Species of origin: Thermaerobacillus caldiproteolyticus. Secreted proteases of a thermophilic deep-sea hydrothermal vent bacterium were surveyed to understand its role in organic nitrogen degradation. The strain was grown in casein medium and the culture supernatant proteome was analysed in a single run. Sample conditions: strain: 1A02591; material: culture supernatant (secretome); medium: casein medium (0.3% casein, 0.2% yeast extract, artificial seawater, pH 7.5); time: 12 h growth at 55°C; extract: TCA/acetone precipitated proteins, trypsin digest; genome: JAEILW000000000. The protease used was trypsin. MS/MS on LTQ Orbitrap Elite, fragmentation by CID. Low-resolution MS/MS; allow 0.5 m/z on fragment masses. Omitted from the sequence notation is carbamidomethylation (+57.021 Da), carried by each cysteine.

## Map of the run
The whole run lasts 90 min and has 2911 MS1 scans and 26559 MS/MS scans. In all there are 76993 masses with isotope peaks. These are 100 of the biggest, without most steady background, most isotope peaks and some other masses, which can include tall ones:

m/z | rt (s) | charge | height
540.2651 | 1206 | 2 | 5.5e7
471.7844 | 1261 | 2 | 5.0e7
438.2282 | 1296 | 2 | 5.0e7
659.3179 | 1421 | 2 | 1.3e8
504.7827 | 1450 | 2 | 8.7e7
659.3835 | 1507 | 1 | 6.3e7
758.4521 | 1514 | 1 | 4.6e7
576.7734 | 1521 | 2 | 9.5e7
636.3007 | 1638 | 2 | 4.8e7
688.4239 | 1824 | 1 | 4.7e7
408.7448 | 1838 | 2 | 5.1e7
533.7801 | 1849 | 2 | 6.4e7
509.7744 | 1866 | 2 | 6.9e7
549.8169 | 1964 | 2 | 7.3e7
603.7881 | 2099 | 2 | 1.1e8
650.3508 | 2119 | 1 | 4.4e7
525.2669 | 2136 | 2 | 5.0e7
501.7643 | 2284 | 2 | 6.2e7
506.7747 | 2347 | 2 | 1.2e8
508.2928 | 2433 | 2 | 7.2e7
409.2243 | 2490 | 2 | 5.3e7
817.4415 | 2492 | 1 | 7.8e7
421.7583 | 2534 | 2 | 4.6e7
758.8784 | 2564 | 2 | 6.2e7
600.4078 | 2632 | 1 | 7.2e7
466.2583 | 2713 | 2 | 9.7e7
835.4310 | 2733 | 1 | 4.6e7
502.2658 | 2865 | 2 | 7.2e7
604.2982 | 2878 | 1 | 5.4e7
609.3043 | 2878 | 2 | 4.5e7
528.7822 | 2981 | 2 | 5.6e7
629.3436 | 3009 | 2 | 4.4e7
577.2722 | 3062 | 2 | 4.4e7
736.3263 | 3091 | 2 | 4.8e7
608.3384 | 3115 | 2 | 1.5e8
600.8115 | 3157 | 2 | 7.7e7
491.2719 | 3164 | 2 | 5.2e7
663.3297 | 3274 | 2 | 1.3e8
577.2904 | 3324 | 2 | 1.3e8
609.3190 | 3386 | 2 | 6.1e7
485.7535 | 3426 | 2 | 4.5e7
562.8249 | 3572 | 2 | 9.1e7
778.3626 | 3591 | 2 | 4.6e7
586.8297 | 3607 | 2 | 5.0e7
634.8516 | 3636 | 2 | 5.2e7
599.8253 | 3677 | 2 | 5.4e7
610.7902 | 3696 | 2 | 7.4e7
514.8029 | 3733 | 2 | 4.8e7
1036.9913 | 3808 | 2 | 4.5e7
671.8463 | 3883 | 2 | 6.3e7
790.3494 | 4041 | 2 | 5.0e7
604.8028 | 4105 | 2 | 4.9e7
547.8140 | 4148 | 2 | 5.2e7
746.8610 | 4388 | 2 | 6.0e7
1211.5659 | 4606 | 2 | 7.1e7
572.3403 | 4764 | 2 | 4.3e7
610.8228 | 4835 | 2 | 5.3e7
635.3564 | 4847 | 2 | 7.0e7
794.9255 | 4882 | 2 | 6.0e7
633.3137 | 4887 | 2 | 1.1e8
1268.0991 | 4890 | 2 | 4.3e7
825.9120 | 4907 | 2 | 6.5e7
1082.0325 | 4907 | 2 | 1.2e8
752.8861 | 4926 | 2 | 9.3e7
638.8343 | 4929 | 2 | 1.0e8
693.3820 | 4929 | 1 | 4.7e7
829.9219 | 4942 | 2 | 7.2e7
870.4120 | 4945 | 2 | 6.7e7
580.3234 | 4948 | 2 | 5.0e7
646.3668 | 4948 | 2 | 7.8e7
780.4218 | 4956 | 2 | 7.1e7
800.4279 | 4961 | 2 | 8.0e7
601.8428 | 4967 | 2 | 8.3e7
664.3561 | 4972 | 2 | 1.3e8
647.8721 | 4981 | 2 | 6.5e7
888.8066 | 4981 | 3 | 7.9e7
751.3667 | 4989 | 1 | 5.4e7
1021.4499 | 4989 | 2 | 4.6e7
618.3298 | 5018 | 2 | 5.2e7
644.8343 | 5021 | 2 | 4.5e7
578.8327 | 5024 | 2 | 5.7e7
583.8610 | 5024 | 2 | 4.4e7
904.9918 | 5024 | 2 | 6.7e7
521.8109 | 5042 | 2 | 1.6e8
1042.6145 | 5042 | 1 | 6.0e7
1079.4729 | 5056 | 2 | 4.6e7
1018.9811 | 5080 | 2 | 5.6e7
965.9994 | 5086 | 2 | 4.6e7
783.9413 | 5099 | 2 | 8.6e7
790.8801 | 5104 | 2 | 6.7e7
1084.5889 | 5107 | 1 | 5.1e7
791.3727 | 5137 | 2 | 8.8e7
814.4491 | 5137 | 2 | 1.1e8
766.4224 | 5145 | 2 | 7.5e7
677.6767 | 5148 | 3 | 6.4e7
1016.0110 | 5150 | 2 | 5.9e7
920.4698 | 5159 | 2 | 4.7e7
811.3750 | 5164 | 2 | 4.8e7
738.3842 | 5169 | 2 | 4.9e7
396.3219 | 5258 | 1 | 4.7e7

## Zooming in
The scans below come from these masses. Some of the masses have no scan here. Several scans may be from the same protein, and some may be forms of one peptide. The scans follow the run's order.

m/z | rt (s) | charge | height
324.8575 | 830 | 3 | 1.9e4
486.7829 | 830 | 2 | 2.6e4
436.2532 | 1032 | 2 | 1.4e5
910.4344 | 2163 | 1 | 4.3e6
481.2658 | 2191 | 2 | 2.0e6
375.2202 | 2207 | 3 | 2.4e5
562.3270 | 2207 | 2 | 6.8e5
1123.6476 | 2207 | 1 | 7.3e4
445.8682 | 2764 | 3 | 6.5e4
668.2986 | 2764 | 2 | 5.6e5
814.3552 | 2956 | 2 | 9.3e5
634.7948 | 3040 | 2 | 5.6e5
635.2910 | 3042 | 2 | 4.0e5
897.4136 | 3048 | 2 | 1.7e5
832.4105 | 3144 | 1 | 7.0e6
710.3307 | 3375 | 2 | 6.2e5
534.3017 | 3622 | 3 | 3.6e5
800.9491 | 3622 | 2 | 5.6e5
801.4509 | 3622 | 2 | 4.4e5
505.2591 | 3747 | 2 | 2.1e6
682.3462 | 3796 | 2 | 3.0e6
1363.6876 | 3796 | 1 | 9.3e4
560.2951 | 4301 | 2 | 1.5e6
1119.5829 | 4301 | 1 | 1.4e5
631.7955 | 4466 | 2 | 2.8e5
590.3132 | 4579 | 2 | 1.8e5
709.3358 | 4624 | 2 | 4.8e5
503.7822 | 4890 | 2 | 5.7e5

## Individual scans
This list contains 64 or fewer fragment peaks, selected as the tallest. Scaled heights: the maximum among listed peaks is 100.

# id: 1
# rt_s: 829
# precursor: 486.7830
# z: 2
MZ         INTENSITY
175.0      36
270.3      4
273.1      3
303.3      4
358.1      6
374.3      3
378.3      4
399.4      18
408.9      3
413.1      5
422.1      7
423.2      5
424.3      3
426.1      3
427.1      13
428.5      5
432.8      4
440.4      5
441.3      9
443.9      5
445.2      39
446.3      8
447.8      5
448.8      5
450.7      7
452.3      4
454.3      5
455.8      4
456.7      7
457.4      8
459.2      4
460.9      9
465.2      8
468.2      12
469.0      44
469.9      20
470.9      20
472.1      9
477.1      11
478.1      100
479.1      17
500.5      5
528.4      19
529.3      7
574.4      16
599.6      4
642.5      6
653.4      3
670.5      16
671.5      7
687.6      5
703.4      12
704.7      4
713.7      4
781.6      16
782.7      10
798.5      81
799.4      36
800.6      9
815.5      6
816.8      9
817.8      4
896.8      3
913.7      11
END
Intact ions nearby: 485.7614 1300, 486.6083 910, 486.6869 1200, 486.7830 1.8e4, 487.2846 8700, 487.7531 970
Peptide: RIEEAAKR
ID confidence: firm, 99%
Protein: Phenylacetic acid degradation operon negative regulatory protein (HNR31_001951, A0A7V9Z6Z9, Thermaerobacillus caldiproteolyticus)
What each peak is:
y1+	175.0
b2+	270.3
y2+	303.3
y3+	374.3
b3+	399.4
y4+	445.2
y4+ isotope	446.3
precursor-H2O++	478.1
b4+	528.4
b4+ isotope	529.3
y5+	574.4
b5+	599.6
a6+	642.5
b6-NH3+	653.4
b6+	670.5
b6+ isotope	671.5
y6+	703.4
b7-NH3+	781.6
b7-NH3+ isotope	782.7
b7+	798.5
b7+ isotope	799.4

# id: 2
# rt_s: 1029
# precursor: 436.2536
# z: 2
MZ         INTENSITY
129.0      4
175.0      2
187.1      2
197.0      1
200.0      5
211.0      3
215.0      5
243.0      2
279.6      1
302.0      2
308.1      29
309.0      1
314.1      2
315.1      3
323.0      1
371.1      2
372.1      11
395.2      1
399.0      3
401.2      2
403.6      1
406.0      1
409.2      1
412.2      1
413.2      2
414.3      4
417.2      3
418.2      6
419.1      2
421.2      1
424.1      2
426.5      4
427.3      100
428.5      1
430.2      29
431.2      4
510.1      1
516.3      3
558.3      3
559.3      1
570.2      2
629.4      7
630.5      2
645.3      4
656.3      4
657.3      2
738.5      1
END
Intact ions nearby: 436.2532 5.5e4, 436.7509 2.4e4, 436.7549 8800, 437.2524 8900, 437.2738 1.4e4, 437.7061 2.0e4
Peptide: ELAKPASR
ID confidence: good, 85%
Other contenders: anything else, speculative, 15%
Protein: Phenylacetic acid degradation operon negative regulatory protein (HNR31_001951, A0A7V9Z6Z9, Thermaerobacillus caldiproteolyticus)
What each peak is:
y1+	175.0
a2+	215.0
y7++	372.1
precursor-H2O++	427.3
y4+	430.2
y4+ isotope	431.2
y5+	558.3
y5+ isotope	559.3
y6+	629.4
y6+ isotope	630.5

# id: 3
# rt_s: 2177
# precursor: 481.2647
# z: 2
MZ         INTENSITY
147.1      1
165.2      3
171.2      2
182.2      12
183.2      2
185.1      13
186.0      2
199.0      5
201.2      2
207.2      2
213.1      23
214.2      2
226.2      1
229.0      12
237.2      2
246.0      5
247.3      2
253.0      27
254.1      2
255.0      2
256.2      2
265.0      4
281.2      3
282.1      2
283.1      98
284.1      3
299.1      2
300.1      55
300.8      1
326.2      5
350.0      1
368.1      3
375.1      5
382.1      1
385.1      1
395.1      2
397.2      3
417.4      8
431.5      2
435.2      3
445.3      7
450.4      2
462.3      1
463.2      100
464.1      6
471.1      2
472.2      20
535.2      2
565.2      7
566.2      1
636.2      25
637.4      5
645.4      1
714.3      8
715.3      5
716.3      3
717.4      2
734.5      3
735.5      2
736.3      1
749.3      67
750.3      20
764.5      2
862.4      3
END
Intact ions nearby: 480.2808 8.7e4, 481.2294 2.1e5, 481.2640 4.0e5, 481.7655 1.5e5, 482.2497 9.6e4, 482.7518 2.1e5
Peptide: VLIADESSK
ID confidence: fair, 80%
Other contenders: anything else, speculative, 20%
Protein: Mannitol-1-phosphate 5-dehydrogenase (mtlD, A0A7V9Z8V6, Thermaerobacillus caldiproteolyticus), if the peptide is right
What each peak is:
y1+	147.1
a2+	185.1
b2+	213.1
y5++	283.1
b3+	326.2
y7++	375.1
b4+	397.2
precursor-H2O++	472.2
y5+	565.2
y5+ isotope	566.2
y6+	636.2
y6+ isotope	637.4
y7+	749.3
y7+ isotope	750.3
y8+	862.4

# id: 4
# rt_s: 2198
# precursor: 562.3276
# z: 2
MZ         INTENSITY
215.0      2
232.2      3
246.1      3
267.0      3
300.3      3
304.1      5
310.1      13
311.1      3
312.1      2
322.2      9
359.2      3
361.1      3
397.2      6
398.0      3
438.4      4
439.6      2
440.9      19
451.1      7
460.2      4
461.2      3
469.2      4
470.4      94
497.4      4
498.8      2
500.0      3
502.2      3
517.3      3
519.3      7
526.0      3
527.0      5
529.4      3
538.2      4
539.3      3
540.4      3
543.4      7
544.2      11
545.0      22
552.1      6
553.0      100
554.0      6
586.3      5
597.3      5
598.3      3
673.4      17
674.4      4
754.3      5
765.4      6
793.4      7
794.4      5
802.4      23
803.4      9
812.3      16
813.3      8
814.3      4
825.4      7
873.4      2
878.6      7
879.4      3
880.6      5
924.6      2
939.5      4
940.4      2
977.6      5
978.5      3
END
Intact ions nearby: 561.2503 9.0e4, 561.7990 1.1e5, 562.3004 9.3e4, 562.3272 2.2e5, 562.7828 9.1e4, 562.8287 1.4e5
Peptide: ALHESGAVLVK
ID confidence: firm, 99%
Protein: Mannitol-1-phosphate 5-dehydrogenase (mtlD, A0A7V9Z8V6, Thermaerobacillus caldiproteolyticus)
What each peak is:
y2+	246.1
b3-H2O+	304.1
b3+	322.2
y3+	359.2
y9++	470.4
y5+	529.4
b5+	538.2
precursor-H2O++	553.0
y6+	586.3
y7+	673.4
y7+ isotope	674.4
b8+	765.4
y8+	802.4
y8+ isotope	803.4
b9+	878.6
b9+ isotope	879.4
y9+	939.5
y9+ isotope	940.4
b10+	977.6
b10+ isotope	978.5

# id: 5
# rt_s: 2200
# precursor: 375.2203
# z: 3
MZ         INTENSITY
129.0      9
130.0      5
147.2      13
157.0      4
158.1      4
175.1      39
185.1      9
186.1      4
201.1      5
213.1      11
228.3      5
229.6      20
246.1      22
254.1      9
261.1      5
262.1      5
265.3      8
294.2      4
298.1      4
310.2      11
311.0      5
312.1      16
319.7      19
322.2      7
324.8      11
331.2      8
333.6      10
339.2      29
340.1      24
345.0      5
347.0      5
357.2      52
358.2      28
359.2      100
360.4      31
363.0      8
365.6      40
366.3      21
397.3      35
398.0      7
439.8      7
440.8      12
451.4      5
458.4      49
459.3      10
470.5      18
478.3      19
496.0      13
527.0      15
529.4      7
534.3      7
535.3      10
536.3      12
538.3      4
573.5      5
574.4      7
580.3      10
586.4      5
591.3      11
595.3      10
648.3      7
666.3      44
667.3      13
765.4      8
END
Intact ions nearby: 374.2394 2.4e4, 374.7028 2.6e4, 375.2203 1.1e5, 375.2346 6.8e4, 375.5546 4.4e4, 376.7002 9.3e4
Same neutral mass as scan 4, at another charge and at about the same time. Shared peaks include that scan's b3+, b5+, b8+, y2+, y3+, y5+, y6+ and y9++.
Peptide: ALHESGAVLVK
ID confidence: firm, 99%
Protein: Mannitol-1-phosphate 5-dehydrogenase (mtlD, A0A7V9Z8V6, Thermaerobacillus caldiproteolyticus)
What each peak is:
y1+	147.2
b2+	185.1
y2+	246.1
y5++	265.3
b6++	298.1
b3+	322.2
b7-H2O++	324.8
b7++	333.6
y3+	359.2
y3+ isotope	360.4
b9++	439.8
y4+	458.4
y4+ isotope	459.3
y9++	470.5
y10++	527.0
y5+	529.4
b5+	538.3
y6+	586.4
b6+	595.3
b7-H2O+	648.3
b7+	666.3
b7+ isotope	667.3
b8+	765.4

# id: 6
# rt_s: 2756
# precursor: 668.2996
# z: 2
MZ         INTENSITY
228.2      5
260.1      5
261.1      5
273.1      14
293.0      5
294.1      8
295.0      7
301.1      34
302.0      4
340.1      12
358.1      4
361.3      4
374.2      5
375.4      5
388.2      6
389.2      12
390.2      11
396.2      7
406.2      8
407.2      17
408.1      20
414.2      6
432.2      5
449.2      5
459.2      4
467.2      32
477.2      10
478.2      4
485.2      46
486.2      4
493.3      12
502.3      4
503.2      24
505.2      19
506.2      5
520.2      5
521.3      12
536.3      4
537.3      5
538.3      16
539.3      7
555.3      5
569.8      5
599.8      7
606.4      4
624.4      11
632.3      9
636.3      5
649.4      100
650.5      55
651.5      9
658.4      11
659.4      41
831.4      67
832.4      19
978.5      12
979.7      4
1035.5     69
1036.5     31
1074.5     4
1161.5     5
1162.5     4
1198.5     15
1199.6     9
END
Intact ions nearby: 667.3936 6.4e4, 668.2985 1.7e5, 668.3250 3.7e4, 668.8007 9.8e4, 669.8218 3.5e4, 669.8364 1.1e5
Peptide: HYGFPNCAVDR
ID confidence: firm, 99%
Protein: Mannitol-1-phosphate 5-dehydrogenase (mtlD, A0A7V9Z8V6, Thermaerobacillus caldiproteolyticus)
What each peak is:
a2+ or y2-NH3+	273.1
b2+	301.1
b3-H2O+	340.1
b3+	358.1
y3+	389.2
y7-H2O++	407.2
a4+	477.2
b4+	505.2
b4+ isotope	506.2
y10++	599.8
precursor-H2O++	659.4
y7+	831.4
y7+ isotope	832.4
y8+	978.5
y8+ isotope	979.7
y9+	1035.5
y9+ isotope	1036.5
b10+	1161.5
b10+ isotope	1162.5
y10+	1198.5
y10+ isotope	1199.6

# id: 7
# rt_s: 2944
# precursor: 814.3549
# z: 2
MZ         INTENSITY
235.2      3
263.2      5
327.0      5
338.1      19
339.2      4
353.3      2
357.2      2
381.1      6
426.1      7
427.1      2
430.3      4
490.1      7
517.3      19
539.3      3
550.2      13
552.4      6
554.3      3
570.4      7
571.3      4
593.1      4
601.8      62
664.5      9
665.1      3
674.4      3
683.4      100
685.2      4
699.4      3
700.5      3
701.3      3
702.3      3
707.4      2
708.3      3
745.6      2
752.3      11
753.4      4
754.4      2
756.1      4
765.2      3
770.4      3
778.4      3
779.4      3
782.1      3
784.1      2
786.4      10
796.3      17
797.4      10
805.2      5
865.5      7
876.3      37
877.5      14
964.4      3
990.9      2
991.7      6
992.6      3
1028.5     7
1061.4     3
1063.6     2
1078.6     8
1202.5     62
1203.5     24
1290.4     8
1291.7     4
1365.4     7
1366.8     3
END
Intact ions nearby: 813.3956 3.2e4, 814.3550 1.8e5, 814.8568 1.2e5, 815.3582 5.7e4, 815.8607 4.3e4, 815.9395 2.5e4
Peptide: VYYPNDPDNPDYR
ID confidence: firm, 99%
Protein: L-methionine gamma-lyase (HNR31_001936, A0A7V9Z6Z0, Thermaerobacillus caldiproteolyticus)
What each peak is:
a2+	235.2
b2+	263.2
y2+	338.1
b3+	426.1
b3+ isotope	427.1
y4+	550.2
y10++	601.8
y5+	664.5
y11++	683.4
b6+	752.3
b6+ isotope	753.4
y6+	779.4
y7+	876.3
y7+ isotope	877.5
b8+	964.4
b9-NH3+	1061.4
y10+	1202.5
y10+ isotope	1203.5
b11+	1290.4

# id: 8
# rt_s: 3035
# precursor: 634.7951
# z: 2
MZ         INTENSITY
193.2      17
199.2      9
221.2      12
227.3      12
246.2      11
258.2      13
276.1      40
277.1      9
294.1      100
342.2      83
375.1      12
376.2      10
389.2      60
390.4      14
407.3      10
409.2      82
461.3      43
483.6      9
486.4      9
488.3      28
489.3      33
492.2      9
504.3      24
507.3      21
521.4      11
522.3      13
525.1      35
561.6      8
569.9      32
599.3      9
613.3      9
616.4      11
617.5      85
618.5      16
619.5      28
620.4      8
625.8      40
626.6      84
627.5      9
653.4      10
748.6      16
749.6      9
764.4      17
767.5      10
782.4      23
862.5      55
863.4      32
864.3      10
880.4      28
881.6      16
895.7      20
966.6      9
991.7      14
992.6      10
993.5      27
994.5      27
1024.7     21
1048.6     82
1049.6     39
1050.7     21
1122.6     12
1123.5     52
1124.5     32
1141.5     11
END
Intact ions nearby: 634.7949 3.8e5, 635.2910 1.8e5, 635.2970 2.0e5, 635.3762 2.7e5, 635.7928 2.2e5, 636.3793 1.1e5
Peptide: GYGENEMVIEK
ID confidence: firm, 99%
Protein: Putative YigZ family protein (HNR31_001379, A0A7V9Z5W9, Thermaerobacillus caldiproteolyticus)
What each peak is:
a2+	193.2
b2+	221.2
y2-H2O+	258.2
y2+	276.1
y3+	389.2
y3+ isotope	390.4
y4+	488.3
y9++	525.1
y5+	619.5
y5+ isotope	620.4
precursor-H2O++	625.8
precursor-NH3++	626.6
y7+	862.5
y7+ isotope	863.4
b8+	880.4
b9+	993.5
y9+	1048.6
y9+ isotope	1049.6
b10+	1122.6

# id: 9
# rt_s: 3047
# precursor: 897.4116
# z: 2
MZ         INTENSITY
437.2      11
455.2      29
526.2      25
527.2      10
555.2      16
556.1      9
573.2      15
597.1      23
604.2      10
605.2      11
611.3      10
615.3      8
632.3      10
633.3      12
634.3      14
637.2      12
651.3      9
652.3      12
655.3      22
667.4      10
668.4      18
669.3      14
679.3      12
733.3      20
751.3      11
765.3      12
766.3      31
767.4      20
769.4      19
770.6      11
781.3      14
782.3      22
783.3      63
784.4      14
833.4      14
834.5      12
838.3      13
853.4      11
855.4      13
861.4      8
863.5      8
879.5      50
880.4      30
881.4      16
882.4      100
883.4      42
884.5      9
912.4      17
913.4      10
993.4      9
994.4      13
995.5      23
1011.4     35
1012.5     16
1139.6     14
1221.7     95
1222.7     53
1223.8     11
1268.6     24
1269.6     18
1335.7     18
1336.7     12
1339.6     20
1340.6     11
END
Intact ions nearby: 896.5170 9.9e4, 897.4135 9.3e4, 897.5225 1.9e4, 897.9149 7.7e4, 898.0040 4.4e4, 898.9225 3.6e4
Peptide: EAEENPEIVQEAPHTT
ID confidence: firm, 99%
Protein: Probable glycine dehydrogenase (decarboxylating) subunit 2 (gcvPB, A0A7V9Z3V2, Thermaerobacillus caldiproteolyticus)
What each peak is:
y4-H2O+	437.2
y4+	455.2
y5+	526.2
y5+ isotope	527.2
b5-H2O+	555.2
b5+	573.2
y11++	611.3
b6-H2O+	652.3
y6+	655.3
y12++	668.4
y7-H2O+	765.3
y7-NH3+	766.3
y7-NH3+ isotope	767.4
b7-H2O+	781.3
b7-NH3+	782.3
y7+	783.3
y7+ isotope	784.4
y8+	882.4
y8+ isotope	883.4
b8+	912.4
b8+ isotope	913.4
b9-H2O+	993.4
b9-NH3+	994.4
y9+	995.5
b9+	1011.4
b9+ isotope	1012.5
b10+	1139.6
y11+	1221.7
y11+ isotope	1222.7
b11+	1268.6
b11+ isotope	1269.6
y12+	1335.7
y12+ isotope	1336.7
b12+	1339.6
b12+ isotope	1340.6

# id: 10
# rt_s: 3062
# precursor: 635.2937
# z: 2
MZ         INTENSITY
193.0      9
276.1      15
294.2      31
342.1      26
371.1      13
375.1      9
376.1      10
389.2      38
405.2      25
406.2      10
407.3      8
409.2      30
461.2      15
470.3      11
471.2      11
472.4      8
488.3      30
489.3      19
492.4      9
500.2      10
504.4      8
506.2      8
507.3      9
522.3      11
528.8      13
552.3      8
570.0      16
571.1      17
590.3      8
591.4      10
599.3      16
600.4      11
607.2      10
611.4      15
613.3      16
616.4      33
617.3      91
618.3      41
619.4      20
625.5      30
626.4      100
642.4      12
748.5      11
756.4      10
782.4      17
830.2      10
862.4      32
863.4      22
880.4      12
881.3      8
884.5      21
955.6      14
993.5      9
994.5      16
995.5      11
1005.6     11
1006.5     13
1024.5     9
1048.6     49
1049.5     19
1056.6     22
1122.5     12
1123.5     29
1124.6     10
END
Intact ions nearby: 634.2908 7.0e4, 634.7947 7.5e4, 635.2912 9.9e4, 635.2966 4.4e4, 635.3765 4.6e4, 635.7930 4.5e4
Peptide: GYGENEMVIEK via the M+1 peak
ID confidence: good, 90%
Other contenders: GYGEN[Deamidated]EMVIEK, speculative, 10%
Protein: Putative YigZ family protein (HNR31_001379, A0A7V9Z5W9, Thermaerobacillus caldiproteolyticus)
What each peak is (first sequence):
y2+	276.1
y3+ or b4-H2O+	389.2
y4-H2O+	470.3
y4+	488.3
y5+	619.4
precursor-H2O++	625.5
y6+	748.5
y7+	862.4
y7+ isotope	863.4
b8+	880.4
b8+ isotope	881.3
b9+	993.5
y9+	1048.6
y9+ isotope	1049.5
b10+	1122.5

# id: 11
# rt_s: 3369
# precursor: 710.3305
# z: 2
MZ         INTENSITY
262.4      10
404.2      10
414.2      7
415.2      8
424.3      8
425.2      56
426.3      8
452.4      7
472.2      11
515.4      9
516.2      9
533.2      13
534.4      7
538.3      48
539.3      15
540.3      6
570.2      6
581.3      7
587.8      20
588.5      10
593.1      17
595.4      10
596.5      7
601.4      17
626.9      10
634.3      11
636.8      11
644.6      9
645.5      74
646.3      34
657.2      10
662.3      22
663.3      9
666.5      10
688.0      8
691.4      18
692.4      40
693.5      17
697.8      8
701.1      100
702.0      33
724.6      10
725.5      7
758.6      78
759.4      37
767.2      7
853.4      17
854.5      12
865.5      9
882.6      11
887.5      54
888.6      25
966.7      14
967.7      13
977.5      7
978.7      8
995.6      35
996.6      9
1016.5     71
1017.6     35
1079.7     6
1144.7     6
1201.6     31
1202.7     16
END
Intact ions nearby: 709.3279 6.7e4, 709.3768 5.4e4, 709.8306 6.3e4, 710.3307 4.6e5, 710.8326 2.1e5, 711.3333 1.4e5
Peptide: FAGQEEGYIYSR
ID confidence: firm, 99%
Protein: L-methionine gamma-lyase (HNR31_001936, A0A7V9Z6Z0, Thermaerobacillus caldiproteolyticus)
What each peak is:
b4+	404.2
y3+	425.2
y3+ isotope	426.3
b5+	533.2
y4+	538.3
y4+ isotope	539.3
y10++	601.4
a6+	634.3
y11++	636.8
b6+	662.3
b6+ isotope	663.3
a7+	691.4
precursor-H2O++	701.1
y6+	758.6
y6+ isotope	759.4
y7+	887.5
y7+ isotope	888.6
b9-H2O+	977.5
y8+	1016.5
y8+ isotope	1017.6
y9+	1144.7
y10+	1201.6
y10+ isotope	1202.7

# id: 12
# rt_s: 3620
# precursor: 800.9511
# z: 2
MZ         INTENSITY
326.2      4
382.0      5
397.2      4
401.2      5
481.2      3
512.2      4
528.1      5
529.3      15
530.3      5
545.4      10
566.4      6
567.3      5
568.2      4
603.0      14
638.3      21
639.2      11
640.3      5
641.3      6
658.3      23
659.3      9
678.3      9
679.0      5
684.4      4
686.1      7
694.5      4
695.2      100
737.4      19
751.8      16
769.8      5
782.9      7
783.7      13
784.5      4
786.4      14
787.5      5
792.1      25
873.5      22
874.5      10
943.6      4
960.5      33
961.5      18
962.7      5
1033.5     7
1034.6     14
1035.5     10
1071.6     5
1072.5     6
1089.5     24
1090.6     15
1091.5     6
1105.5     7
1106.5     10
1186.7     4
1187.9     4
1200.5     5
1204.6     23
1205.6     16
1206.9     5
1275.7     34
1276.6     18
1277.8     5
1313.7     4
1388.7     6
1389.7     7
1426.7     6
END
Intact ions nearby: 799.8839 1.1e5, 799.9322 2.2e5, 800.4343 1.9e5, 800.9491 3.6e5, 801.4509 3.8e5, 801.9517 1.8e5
Peptide: VLIADESSKEQLIR
ID confidence: firm, 99%
Protein: Mannitol-1-phosphate 5-dehydrogenase (mtlD, A0A7V9Z8V6, Thermaerobacillus caldiproteolyticus)
What each peak is:
b3+	326.2
b4+	397.2
y3+	401.2
y4+	529.3
y4+ isotope	530.3
y9++	545.4
y10++	603.0
y11++	638.3
y5+	658.3
y5+ isotope	659.3
y12++	695.2
y6+	786.4
precursor-H2O++	792.1
y7+	873.5
y7+ isotope	874.5
y8+	960.5
y8+ isotope	961.5
y9-H2O+	1071.6
y9+	1089.5
y9+ isotope	1090.6
y10-H2O+	1186.7
b11+	1200.5
y10+	1204.6
y10+ isotope	1205.6
y11+	1275.7
y11+ isotope	1276.6
b12+	1313.7
y12+	1388.7
b13+	1426.7

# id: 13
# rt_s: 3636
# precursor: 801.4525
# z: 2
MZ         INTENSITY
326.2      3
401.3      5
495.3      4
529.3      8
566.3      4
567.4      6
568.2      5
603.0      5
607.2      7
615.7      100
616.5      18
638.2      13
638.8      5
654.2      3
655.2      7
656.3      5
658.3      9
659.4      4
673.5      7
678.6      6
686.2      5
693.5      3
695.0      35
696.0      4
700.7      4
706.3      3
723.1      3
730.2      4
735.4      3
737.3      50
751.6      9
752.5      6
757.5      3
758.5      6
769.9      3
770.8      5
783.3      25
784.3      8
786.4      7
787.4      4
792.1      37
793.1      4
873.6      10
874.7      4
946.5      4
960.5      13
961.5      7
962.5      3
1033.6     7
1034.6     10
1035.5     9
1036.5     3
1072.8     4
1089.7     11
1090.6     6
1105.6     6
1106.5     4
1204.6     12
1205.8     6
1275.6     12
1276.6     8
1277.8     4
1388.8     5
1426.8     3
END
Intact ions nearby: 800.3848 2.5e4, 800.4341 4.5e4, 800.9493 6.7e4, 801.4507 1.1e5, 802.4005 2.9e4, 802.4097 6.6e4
Peptide: VLIADESSKEQLIR via the M+1 peak
ID confidence: firm, 99%
Protein: Mannitol-1-phosphate 5-dehydrogenase (mtlD, A0A7V9Z8V6, Thermaerobacillus caldiproteolyticus)
What each peak is:
b3+	326.2
y3+	401.3
y4+	529.3
y11++	638.2
y5+	658.3
y5+ isotope	659.4
y12++	695.0
y13++	751.6
y6+	786.4
precursor-H2O++	792.1
y7+	873.6
y7+ isotope	874.7
y8+	960.5
y8+ isotope	961.5
y9+	1089.7
y9+ isotope	1090.6
y10+	1204.6
y10+ isotope	1205.8
y11+	1275.6
y11+ isotope	1276.6
y12+	1388.8
b13+	1426.8

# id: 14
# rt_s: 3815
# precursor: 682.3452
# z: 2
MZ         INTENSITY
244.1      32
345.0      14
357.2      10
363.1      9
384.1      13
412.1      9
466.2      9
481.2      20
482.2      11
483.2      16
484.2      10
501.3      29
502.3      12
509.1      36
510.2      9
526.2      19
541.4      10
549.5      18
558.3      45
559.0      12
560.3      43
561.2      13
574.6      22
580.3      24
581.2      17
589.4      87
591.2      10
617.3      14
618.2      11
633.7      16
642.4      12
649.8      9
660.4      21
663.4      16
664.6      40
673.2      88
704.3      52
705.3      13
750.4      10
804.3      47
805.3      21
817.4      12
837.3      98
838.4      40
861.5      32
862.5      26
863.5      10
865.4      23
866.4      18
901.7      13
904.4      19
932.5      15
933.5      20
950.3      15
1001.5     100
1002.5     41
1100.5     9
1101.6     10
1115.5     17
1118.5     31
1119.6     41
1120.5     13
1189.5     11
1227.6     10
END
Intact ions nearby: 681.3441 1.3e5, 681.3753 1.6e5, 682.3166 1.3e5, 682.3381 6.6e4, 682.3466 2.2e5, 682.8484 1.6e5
Peptide: FTNPSISDEVVR
ID confidence: firm, 99%
Protein: Mannitol-1-phosphate 5-dehydrogenase (mtlD, A0A7V9Z8V6, Thermaerobacillus caldiproteolyticus)
What each peak is:
b3-H2O+	345.0
b3+	363.1
y9++	501.3
y10++	558.3
y5+	617.3
b6-H2O+	642.4
b6+	660.4
precursor-H2O++	673.2
y6+	704.3
y6+ isotope	705.3
y7+	817.4
y8+	904.4
y9+	1001.5
y9+ isotope	1002.5
y10+	1115.5
b11+	1189.5

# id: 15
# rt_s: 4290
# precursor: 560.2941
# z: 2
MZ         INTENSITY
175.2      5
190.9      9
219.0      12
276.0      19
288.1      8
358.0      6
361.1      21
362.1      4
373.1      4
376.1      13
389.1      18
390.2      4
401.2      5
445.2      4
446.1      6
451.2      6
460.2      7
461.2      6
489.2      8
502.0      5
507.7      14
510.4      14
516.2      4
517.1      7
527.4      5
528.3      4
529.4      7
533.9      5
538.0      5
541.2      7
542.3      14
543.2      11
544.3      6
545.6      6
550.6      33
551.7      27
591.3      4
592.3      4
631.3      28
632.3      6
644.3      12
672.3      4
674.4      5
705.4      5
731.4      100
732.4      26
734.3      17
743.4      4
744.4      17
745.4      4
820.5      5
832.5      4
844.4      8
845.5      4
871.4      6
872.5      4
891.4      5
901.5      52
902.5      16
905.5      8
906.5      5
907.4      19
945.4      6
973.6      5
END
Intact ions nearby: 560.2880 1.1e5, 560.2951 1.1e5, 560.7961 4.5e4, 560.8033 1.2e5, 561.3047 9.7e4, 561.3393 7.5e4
Peptide: SMGISDQLIR
ID confidence: firm, 99%
Protein: L-methionine gamma-lyase (HNR31_001936, A0A7V9Z6Z0, Thermaerobacillus caldiproteolyticus)
What each peak is:
y1+	175.2
a2+	190.9
b2+	219.0
b3+	276.0
y2+	288.1
a4+	361.1
b4+	389.1
b4+ isotope	390.2
y3+	401.2
y8++	451.2
y9-H2O++	507.7
y4+	529.4
b6+	591.3
y5+	644.3
y6+	731.4
y6+ isotope	732.4
y7+	844.4
y7+ isotope	845.5
y8+	901.5
y8+ isotope	902.5
b9+	945.4

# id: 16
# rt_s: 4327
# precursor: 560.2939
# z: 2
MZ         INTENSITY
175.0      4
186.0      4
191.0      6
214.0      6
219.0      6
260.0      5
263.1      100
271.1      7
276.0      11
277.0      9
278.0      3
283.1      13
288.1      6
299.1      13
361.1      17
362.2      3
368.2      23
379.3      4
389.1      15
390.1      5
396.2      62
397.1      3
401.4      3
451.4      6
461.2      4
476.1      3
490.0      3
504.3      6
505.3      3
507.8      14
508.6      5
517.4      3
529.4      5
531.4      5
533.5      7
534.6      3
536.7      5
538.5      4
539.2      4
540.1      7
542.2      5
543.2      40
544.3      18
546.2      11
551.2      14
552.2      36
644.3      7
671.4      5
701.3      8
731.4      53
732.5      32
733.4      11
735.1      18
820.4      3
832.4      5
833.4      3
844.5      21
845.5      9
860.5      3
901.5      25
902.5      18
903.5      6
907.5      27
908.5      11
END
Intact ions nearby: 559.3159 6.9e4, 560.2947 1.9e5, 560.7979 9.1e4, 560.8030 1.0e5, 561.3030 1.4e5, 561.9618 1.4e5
Same precursor as scan 15. The peaks in common include scan 15's y1+, y2+, y3+, y4+, y5+, y6+, y7+ and y8+.
Peptide: SMGISDQLIR
ID confidence: firm, 99%
Protein: L-methionine gamma-lyase (HNR31_001936, A0A7V9Z6Z0, Thermaerobacillus caldiproteolyticus)
What each peak is:
y1+	175.0
a2+	191.0
b2+	219.0
y2-NH3+	271.1
b3+	276.0
y2+	288.1
a4+	361.1
b4+	389.1
b4+ isotope	390.1
y3+	401.4
y9-H2O++	507.8
y4+	529.4
precursor-H2O++	551.2
precursor-NH3++	552.2
y5+	644.3
b7-H2O+	701.3
y6+	731.4
y6+ isotope	732.5
b8+	832.4
y7+	844.5
y7+ isotope	845.5
y8+	901.5
y8+ isotope	902.5

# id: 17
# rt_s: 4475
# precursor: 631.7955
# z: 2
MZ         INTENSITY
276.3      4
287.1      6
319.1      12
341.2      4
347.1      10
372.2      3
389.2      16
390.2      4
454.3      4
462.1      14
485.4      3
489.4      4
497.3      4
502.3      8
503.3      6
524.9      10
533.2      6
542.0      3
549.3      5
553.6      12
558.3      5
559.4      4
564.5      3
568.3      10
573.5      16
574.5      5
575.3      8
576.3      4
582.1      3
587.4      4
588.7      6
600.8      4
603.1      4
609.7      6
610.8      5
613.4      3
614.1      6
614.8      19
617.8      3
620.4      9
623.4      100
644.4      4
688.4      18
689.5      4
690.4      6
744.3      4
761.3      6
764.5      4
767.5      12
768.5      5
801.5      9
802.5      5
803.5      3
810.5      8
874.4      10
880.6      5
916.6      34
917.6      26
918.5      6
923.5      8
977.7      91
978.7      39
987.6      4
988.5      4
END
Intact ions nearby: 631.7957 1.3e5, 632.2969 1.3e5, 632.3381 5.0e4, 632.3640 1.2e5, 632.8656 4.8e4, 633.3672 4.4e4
Peptide: CWDLDAINQK
ID confidence: firm, 99%
Protein: Phenylacetic acid degradation operon negative regulatory protein (HNR31_001951, A0A7V9Z6Z9, Thermaerobacillus caldiproteolyticus)
What each peak is:
a2+	319.1
b2+	347.1
y3+	389.2
y3+ isotope	390.2
b3+	462.1
y4-NH3+	485.4
y4+	502.3
y5+	573.5
y5+ isotope	574.5
b4+	575.3
b4+ isotope	576.3
y6+	688.4
y6+ isotope	689.5
b5+	690.4
b6+	761.3
y7+	801.5
y7+ isotope	802.5
b7+	874.4
y8+	916.6

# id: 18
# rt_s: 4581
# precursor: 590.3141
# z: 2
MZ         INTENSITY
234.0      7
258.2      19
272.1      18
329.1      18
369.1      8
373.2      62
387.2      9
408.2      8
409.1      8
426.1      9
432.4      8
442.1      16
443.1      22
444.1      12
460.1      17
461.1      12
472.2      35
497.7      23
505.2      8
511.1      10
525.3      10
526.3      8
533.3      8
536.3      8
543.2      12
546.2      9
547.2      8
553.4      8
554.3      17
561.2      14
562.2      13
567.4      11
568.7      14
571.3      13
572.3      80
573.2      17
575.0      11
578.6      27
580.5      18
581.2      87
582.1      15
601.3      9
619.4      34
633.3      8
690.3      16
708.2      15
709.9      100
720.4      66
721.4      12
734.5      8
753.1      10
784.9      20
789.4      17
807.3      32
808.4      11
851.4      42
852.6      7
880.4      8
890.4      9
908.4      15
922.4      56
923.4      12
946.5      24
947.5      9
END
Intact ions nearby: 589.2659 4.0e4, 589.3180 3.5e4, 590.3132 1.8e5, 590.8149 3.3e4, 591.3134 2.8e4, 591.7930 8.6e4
Peptide: TGVAMTFVTPR
ID confidence: firm, 99%
Protein: DEAD-box ATP-dependent RNA helicase CshA (cshA, A0A7W0BZT1, Thermaerobacillus caldiproteolyticus)
What each peak is:
b3+	258.2
y2+	272.1
b4+	329.1
y3+	373.2
b5-H2O+	442.1
b5+	460.1
y4+	472.2
b6-H2O+	543.2
b6+	561.2
precursor-H2O++	581.2
y5-H2O+	601.3
y5+	619.4
b7-H2O+	690.3
y6+	720.4
y6+ isotope	721.4
b8-H2O+	789.4
b8+	807.3
b8+ isotope	808.4
y7+	851.4
y7+ isotope	852.6
a9+	880.4
b9-H2O+	890.4
b9+	908.4
y8+	922.4
y8+ isotope	923.4

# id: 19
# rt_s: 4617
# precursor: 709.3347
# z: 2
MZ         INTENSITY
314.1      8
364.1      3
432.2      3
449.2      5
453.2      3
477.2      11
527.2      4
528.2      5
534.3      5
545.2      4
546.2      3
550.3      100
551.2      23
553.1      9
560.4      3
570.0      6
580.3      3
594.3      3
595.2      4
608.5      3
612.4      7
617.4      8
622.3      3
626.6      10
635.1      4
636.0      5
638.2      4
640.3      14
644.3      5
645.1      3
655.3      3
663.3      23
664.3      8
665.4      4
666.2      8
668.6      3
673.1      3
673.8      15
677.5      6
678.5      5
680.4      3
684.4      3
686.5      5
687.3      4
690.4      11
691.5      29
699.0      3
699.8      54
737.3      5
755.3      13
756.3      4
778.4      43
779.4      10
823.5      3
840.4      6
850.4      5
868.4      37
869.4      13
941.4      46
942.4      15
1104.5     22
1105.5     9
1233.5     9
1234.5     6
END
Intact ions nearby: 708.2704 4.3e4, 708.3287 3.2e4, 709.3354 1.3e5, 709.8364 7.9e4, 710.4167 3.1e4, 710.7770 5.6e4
Peptide: LAEYYDLPYDR
ID confidence: firm, 99%
Protein: Probable glycine dehydrogenase (decarboxylating) subunit 2 (gcvPB, A0A7V9Z3V2, Thermaerobacillus caldiproteolyticus)
What each peak is:
b3+	314.1
a4+	449.2
y3+	453.2
b4+	477.2
y4+	550.3
y4+ isotope	551.2
y8++	553.1
y9++	617.4
b5-H2O+	622.3
b5+	640.3
y5+	663.3
y5+ isotope	664.3
b6-H2O+	737.3
b6+	755.3
b6+ isotope	756.3
y6+	778.4
y6+ isotope	779.4
a7+	840.4
b7-H2O+	850.4
b7+	868.4
b7+ isotope	869.4
y7+	941.4
y7+ isotope	942.4
y8+	1104.5
y8+ isotope	1105.5
y9+	1233.5
y9+ isotope	1234.5

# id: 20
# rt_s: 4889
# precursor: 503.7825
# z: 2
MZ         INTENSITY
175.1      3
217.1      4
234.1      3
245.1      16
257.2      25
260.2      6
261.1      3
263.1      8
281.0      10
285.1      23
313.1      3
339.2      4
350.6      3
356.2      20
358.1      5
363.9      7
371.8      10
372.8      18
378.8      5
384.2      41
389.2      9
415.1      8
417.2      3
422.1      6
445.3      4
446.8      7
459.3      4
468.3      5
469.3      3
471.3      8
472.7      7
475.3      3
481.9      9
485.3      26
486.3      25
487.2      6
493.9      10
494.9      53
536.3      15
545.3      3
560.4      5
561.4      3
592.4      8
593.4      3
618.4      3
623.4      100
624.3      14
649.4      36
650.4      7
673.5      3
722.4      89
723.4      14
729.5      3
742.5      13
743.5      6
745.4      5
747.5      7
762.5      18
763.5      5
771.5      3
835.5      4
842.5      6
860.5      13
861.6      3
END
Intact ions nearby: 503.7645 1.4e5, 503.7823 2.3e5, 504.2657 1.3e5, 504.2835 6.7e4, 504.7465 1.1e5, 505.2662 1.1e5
Peptide: GGGLVSFEIK
ID confidence: firm, 99%
Protein: L-methionine gamma-lyase (HNR31_001936, A0A7V9Z6Z0, Thermaerobacillus caldiproteolyticus)
What each peak is:
a4+	257.2
y2+	260.2
b4+	285.1
a5+	356.2
b5+	384.2
y3+	389.2
y8++	446.8
b6+	471.3
y9++	475.3
precursor-H2O++	494.9
y4+	536.3
b7+	618.4
y5+	623.4
y5+ isotope	624.3
y6+	722.4
y6+ isotope	723.4
b8+	747.5
y7+	835.5
b9-H2O+	842.5
b9+	860.5
b9+ isotope	861.6

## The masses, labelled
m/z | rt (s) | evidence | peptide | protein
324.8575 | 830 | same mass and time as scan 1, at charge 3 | RIEEAAKR | Phenylacetic acid degradation operon negative regulatory protein (A0A7V9Z6Z9)
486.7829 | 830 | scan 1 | RIEEAAKR | Phenylacetic acid degradation operon negative regulatory protein (A0A7V9Z6Z9)
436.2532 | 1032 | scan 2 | ELAKPASR | Phenylacetic acid degradation operon negative regulatory protein (A0A7V9Z6Z9)
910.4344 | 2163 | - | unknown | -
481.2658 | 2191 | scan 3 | VLIADESSK (uncertain) | mtlD, if the peptide is right
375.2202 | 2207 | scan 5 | ALHESGAVLVK | mtlD
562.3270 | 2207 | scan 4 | ALHESGAVLVK | mtlD
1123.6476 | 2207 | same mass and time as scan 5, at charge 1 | ALHESGAVLVK | mtlD
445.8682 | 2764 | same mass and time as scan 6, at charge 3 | HYGFPNCAVDR | mtlD
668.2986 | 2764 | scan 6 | HYGFPNCAVDR | mtlD
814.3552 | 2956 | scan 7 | VYYPNDPDNPDYR | L-methionine gamma-lyase (A0A7V9Z6Z0)
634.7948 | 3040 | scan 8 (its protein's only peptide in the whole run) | GYGENEMVIEK | Putative YigZ family protein (A0A7V9Z5W9) (rests on one peptide)
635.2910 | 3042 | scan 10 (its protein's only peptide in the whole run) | GYGENEMVIEK via the M+1 peak | Putative YigZ family protein (A0A7V9Z5W9) (rests on one peptide)
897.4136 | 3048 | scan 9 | EAEENPEIVQEAPHTT | gcvPB
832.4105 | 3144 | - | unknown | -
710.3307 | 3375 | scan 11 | FAGQEEGYIYSR | L-methionine gamma-lyase (A0A7V9Z6Z0)
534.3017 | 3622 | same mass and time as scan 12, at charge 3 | VLIADESSKEQLIR | mtlD
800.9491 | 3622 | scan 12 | VLIADESSKEQLIR | mtlD
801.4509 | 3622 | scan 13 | VLIADESSKEQLIR via the M+1 peak | mtlD
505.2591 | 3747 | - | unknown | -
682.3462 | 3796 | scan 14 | FTNPSISDEVVR | mtlD
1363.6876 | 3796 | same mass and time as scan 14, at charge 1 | FTNPSISDEVVR | mtlD
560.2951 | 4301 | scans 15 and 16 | SMGISDQLIR | L-methionine gamma-lyase (A0A7V9Z6Z0)
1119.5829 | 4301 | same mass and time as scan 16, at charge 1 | SMGISDQLIR | L-methionine gamma-lyase (A0A7V9Z6Z0)
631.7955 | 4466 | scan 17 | CWDLDAINQK | Phenylacetic acid degradation operon negative regulatory protein (A0A7V9Z6Z9)
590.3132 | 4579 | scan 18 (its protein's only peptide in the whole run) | TGVAMTFVTPR | cshA (rests on one peptide)
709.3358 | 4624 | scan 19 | LAEYYDLPYDR | gcvPB
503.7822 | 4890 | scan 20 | GGGLVSFEIK | L-methionine gamma-lyase (A0A7V9Z6Z0)

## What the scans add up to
- Scans 1, 2 and 17: 3 peptides of Phenylacetic acid degradation operon negative regulatory protein (HNR31_001951, A0A7V9Z6Z9, Thermaerobacillus caldiproteolyticus). These scans cover residues 76-83, 174-183 and 257-264 of its 293 residues.
- Scans 4, 5, 6, 12, 13 and 14: 4 peptides of Mannitol-1-phosphate 5-dehydrogenase (mtlD, A0A7V9Z8V6, Thermaerobacillus caldiproteolyticus). These scans cover residues 48-61, 150-160, 250-260 and 280-291 of its 385 residues. Scan 3 may belong here too.
- Scans 7, 11, 15, 16 and 20: 4 peptides of L-methionine gamma-lyase (HNR31_001936, A0A7V9Z6Z0, Thermaerobacillus caldiproteolyticus). These scans cover residues 48-59, 286-298, 307-316 and 363-372 of its 400 residues.
- Scans 9 and 19: 2 peptides of Probable glycine dehydrogenase (decarboxylating) subunit 2 (gcvPB, A0A7V9Z3V2, Thermaerobacillus caldiproteolyticus). These scans cover residues 366-376 and 449-464 of its 485 residues.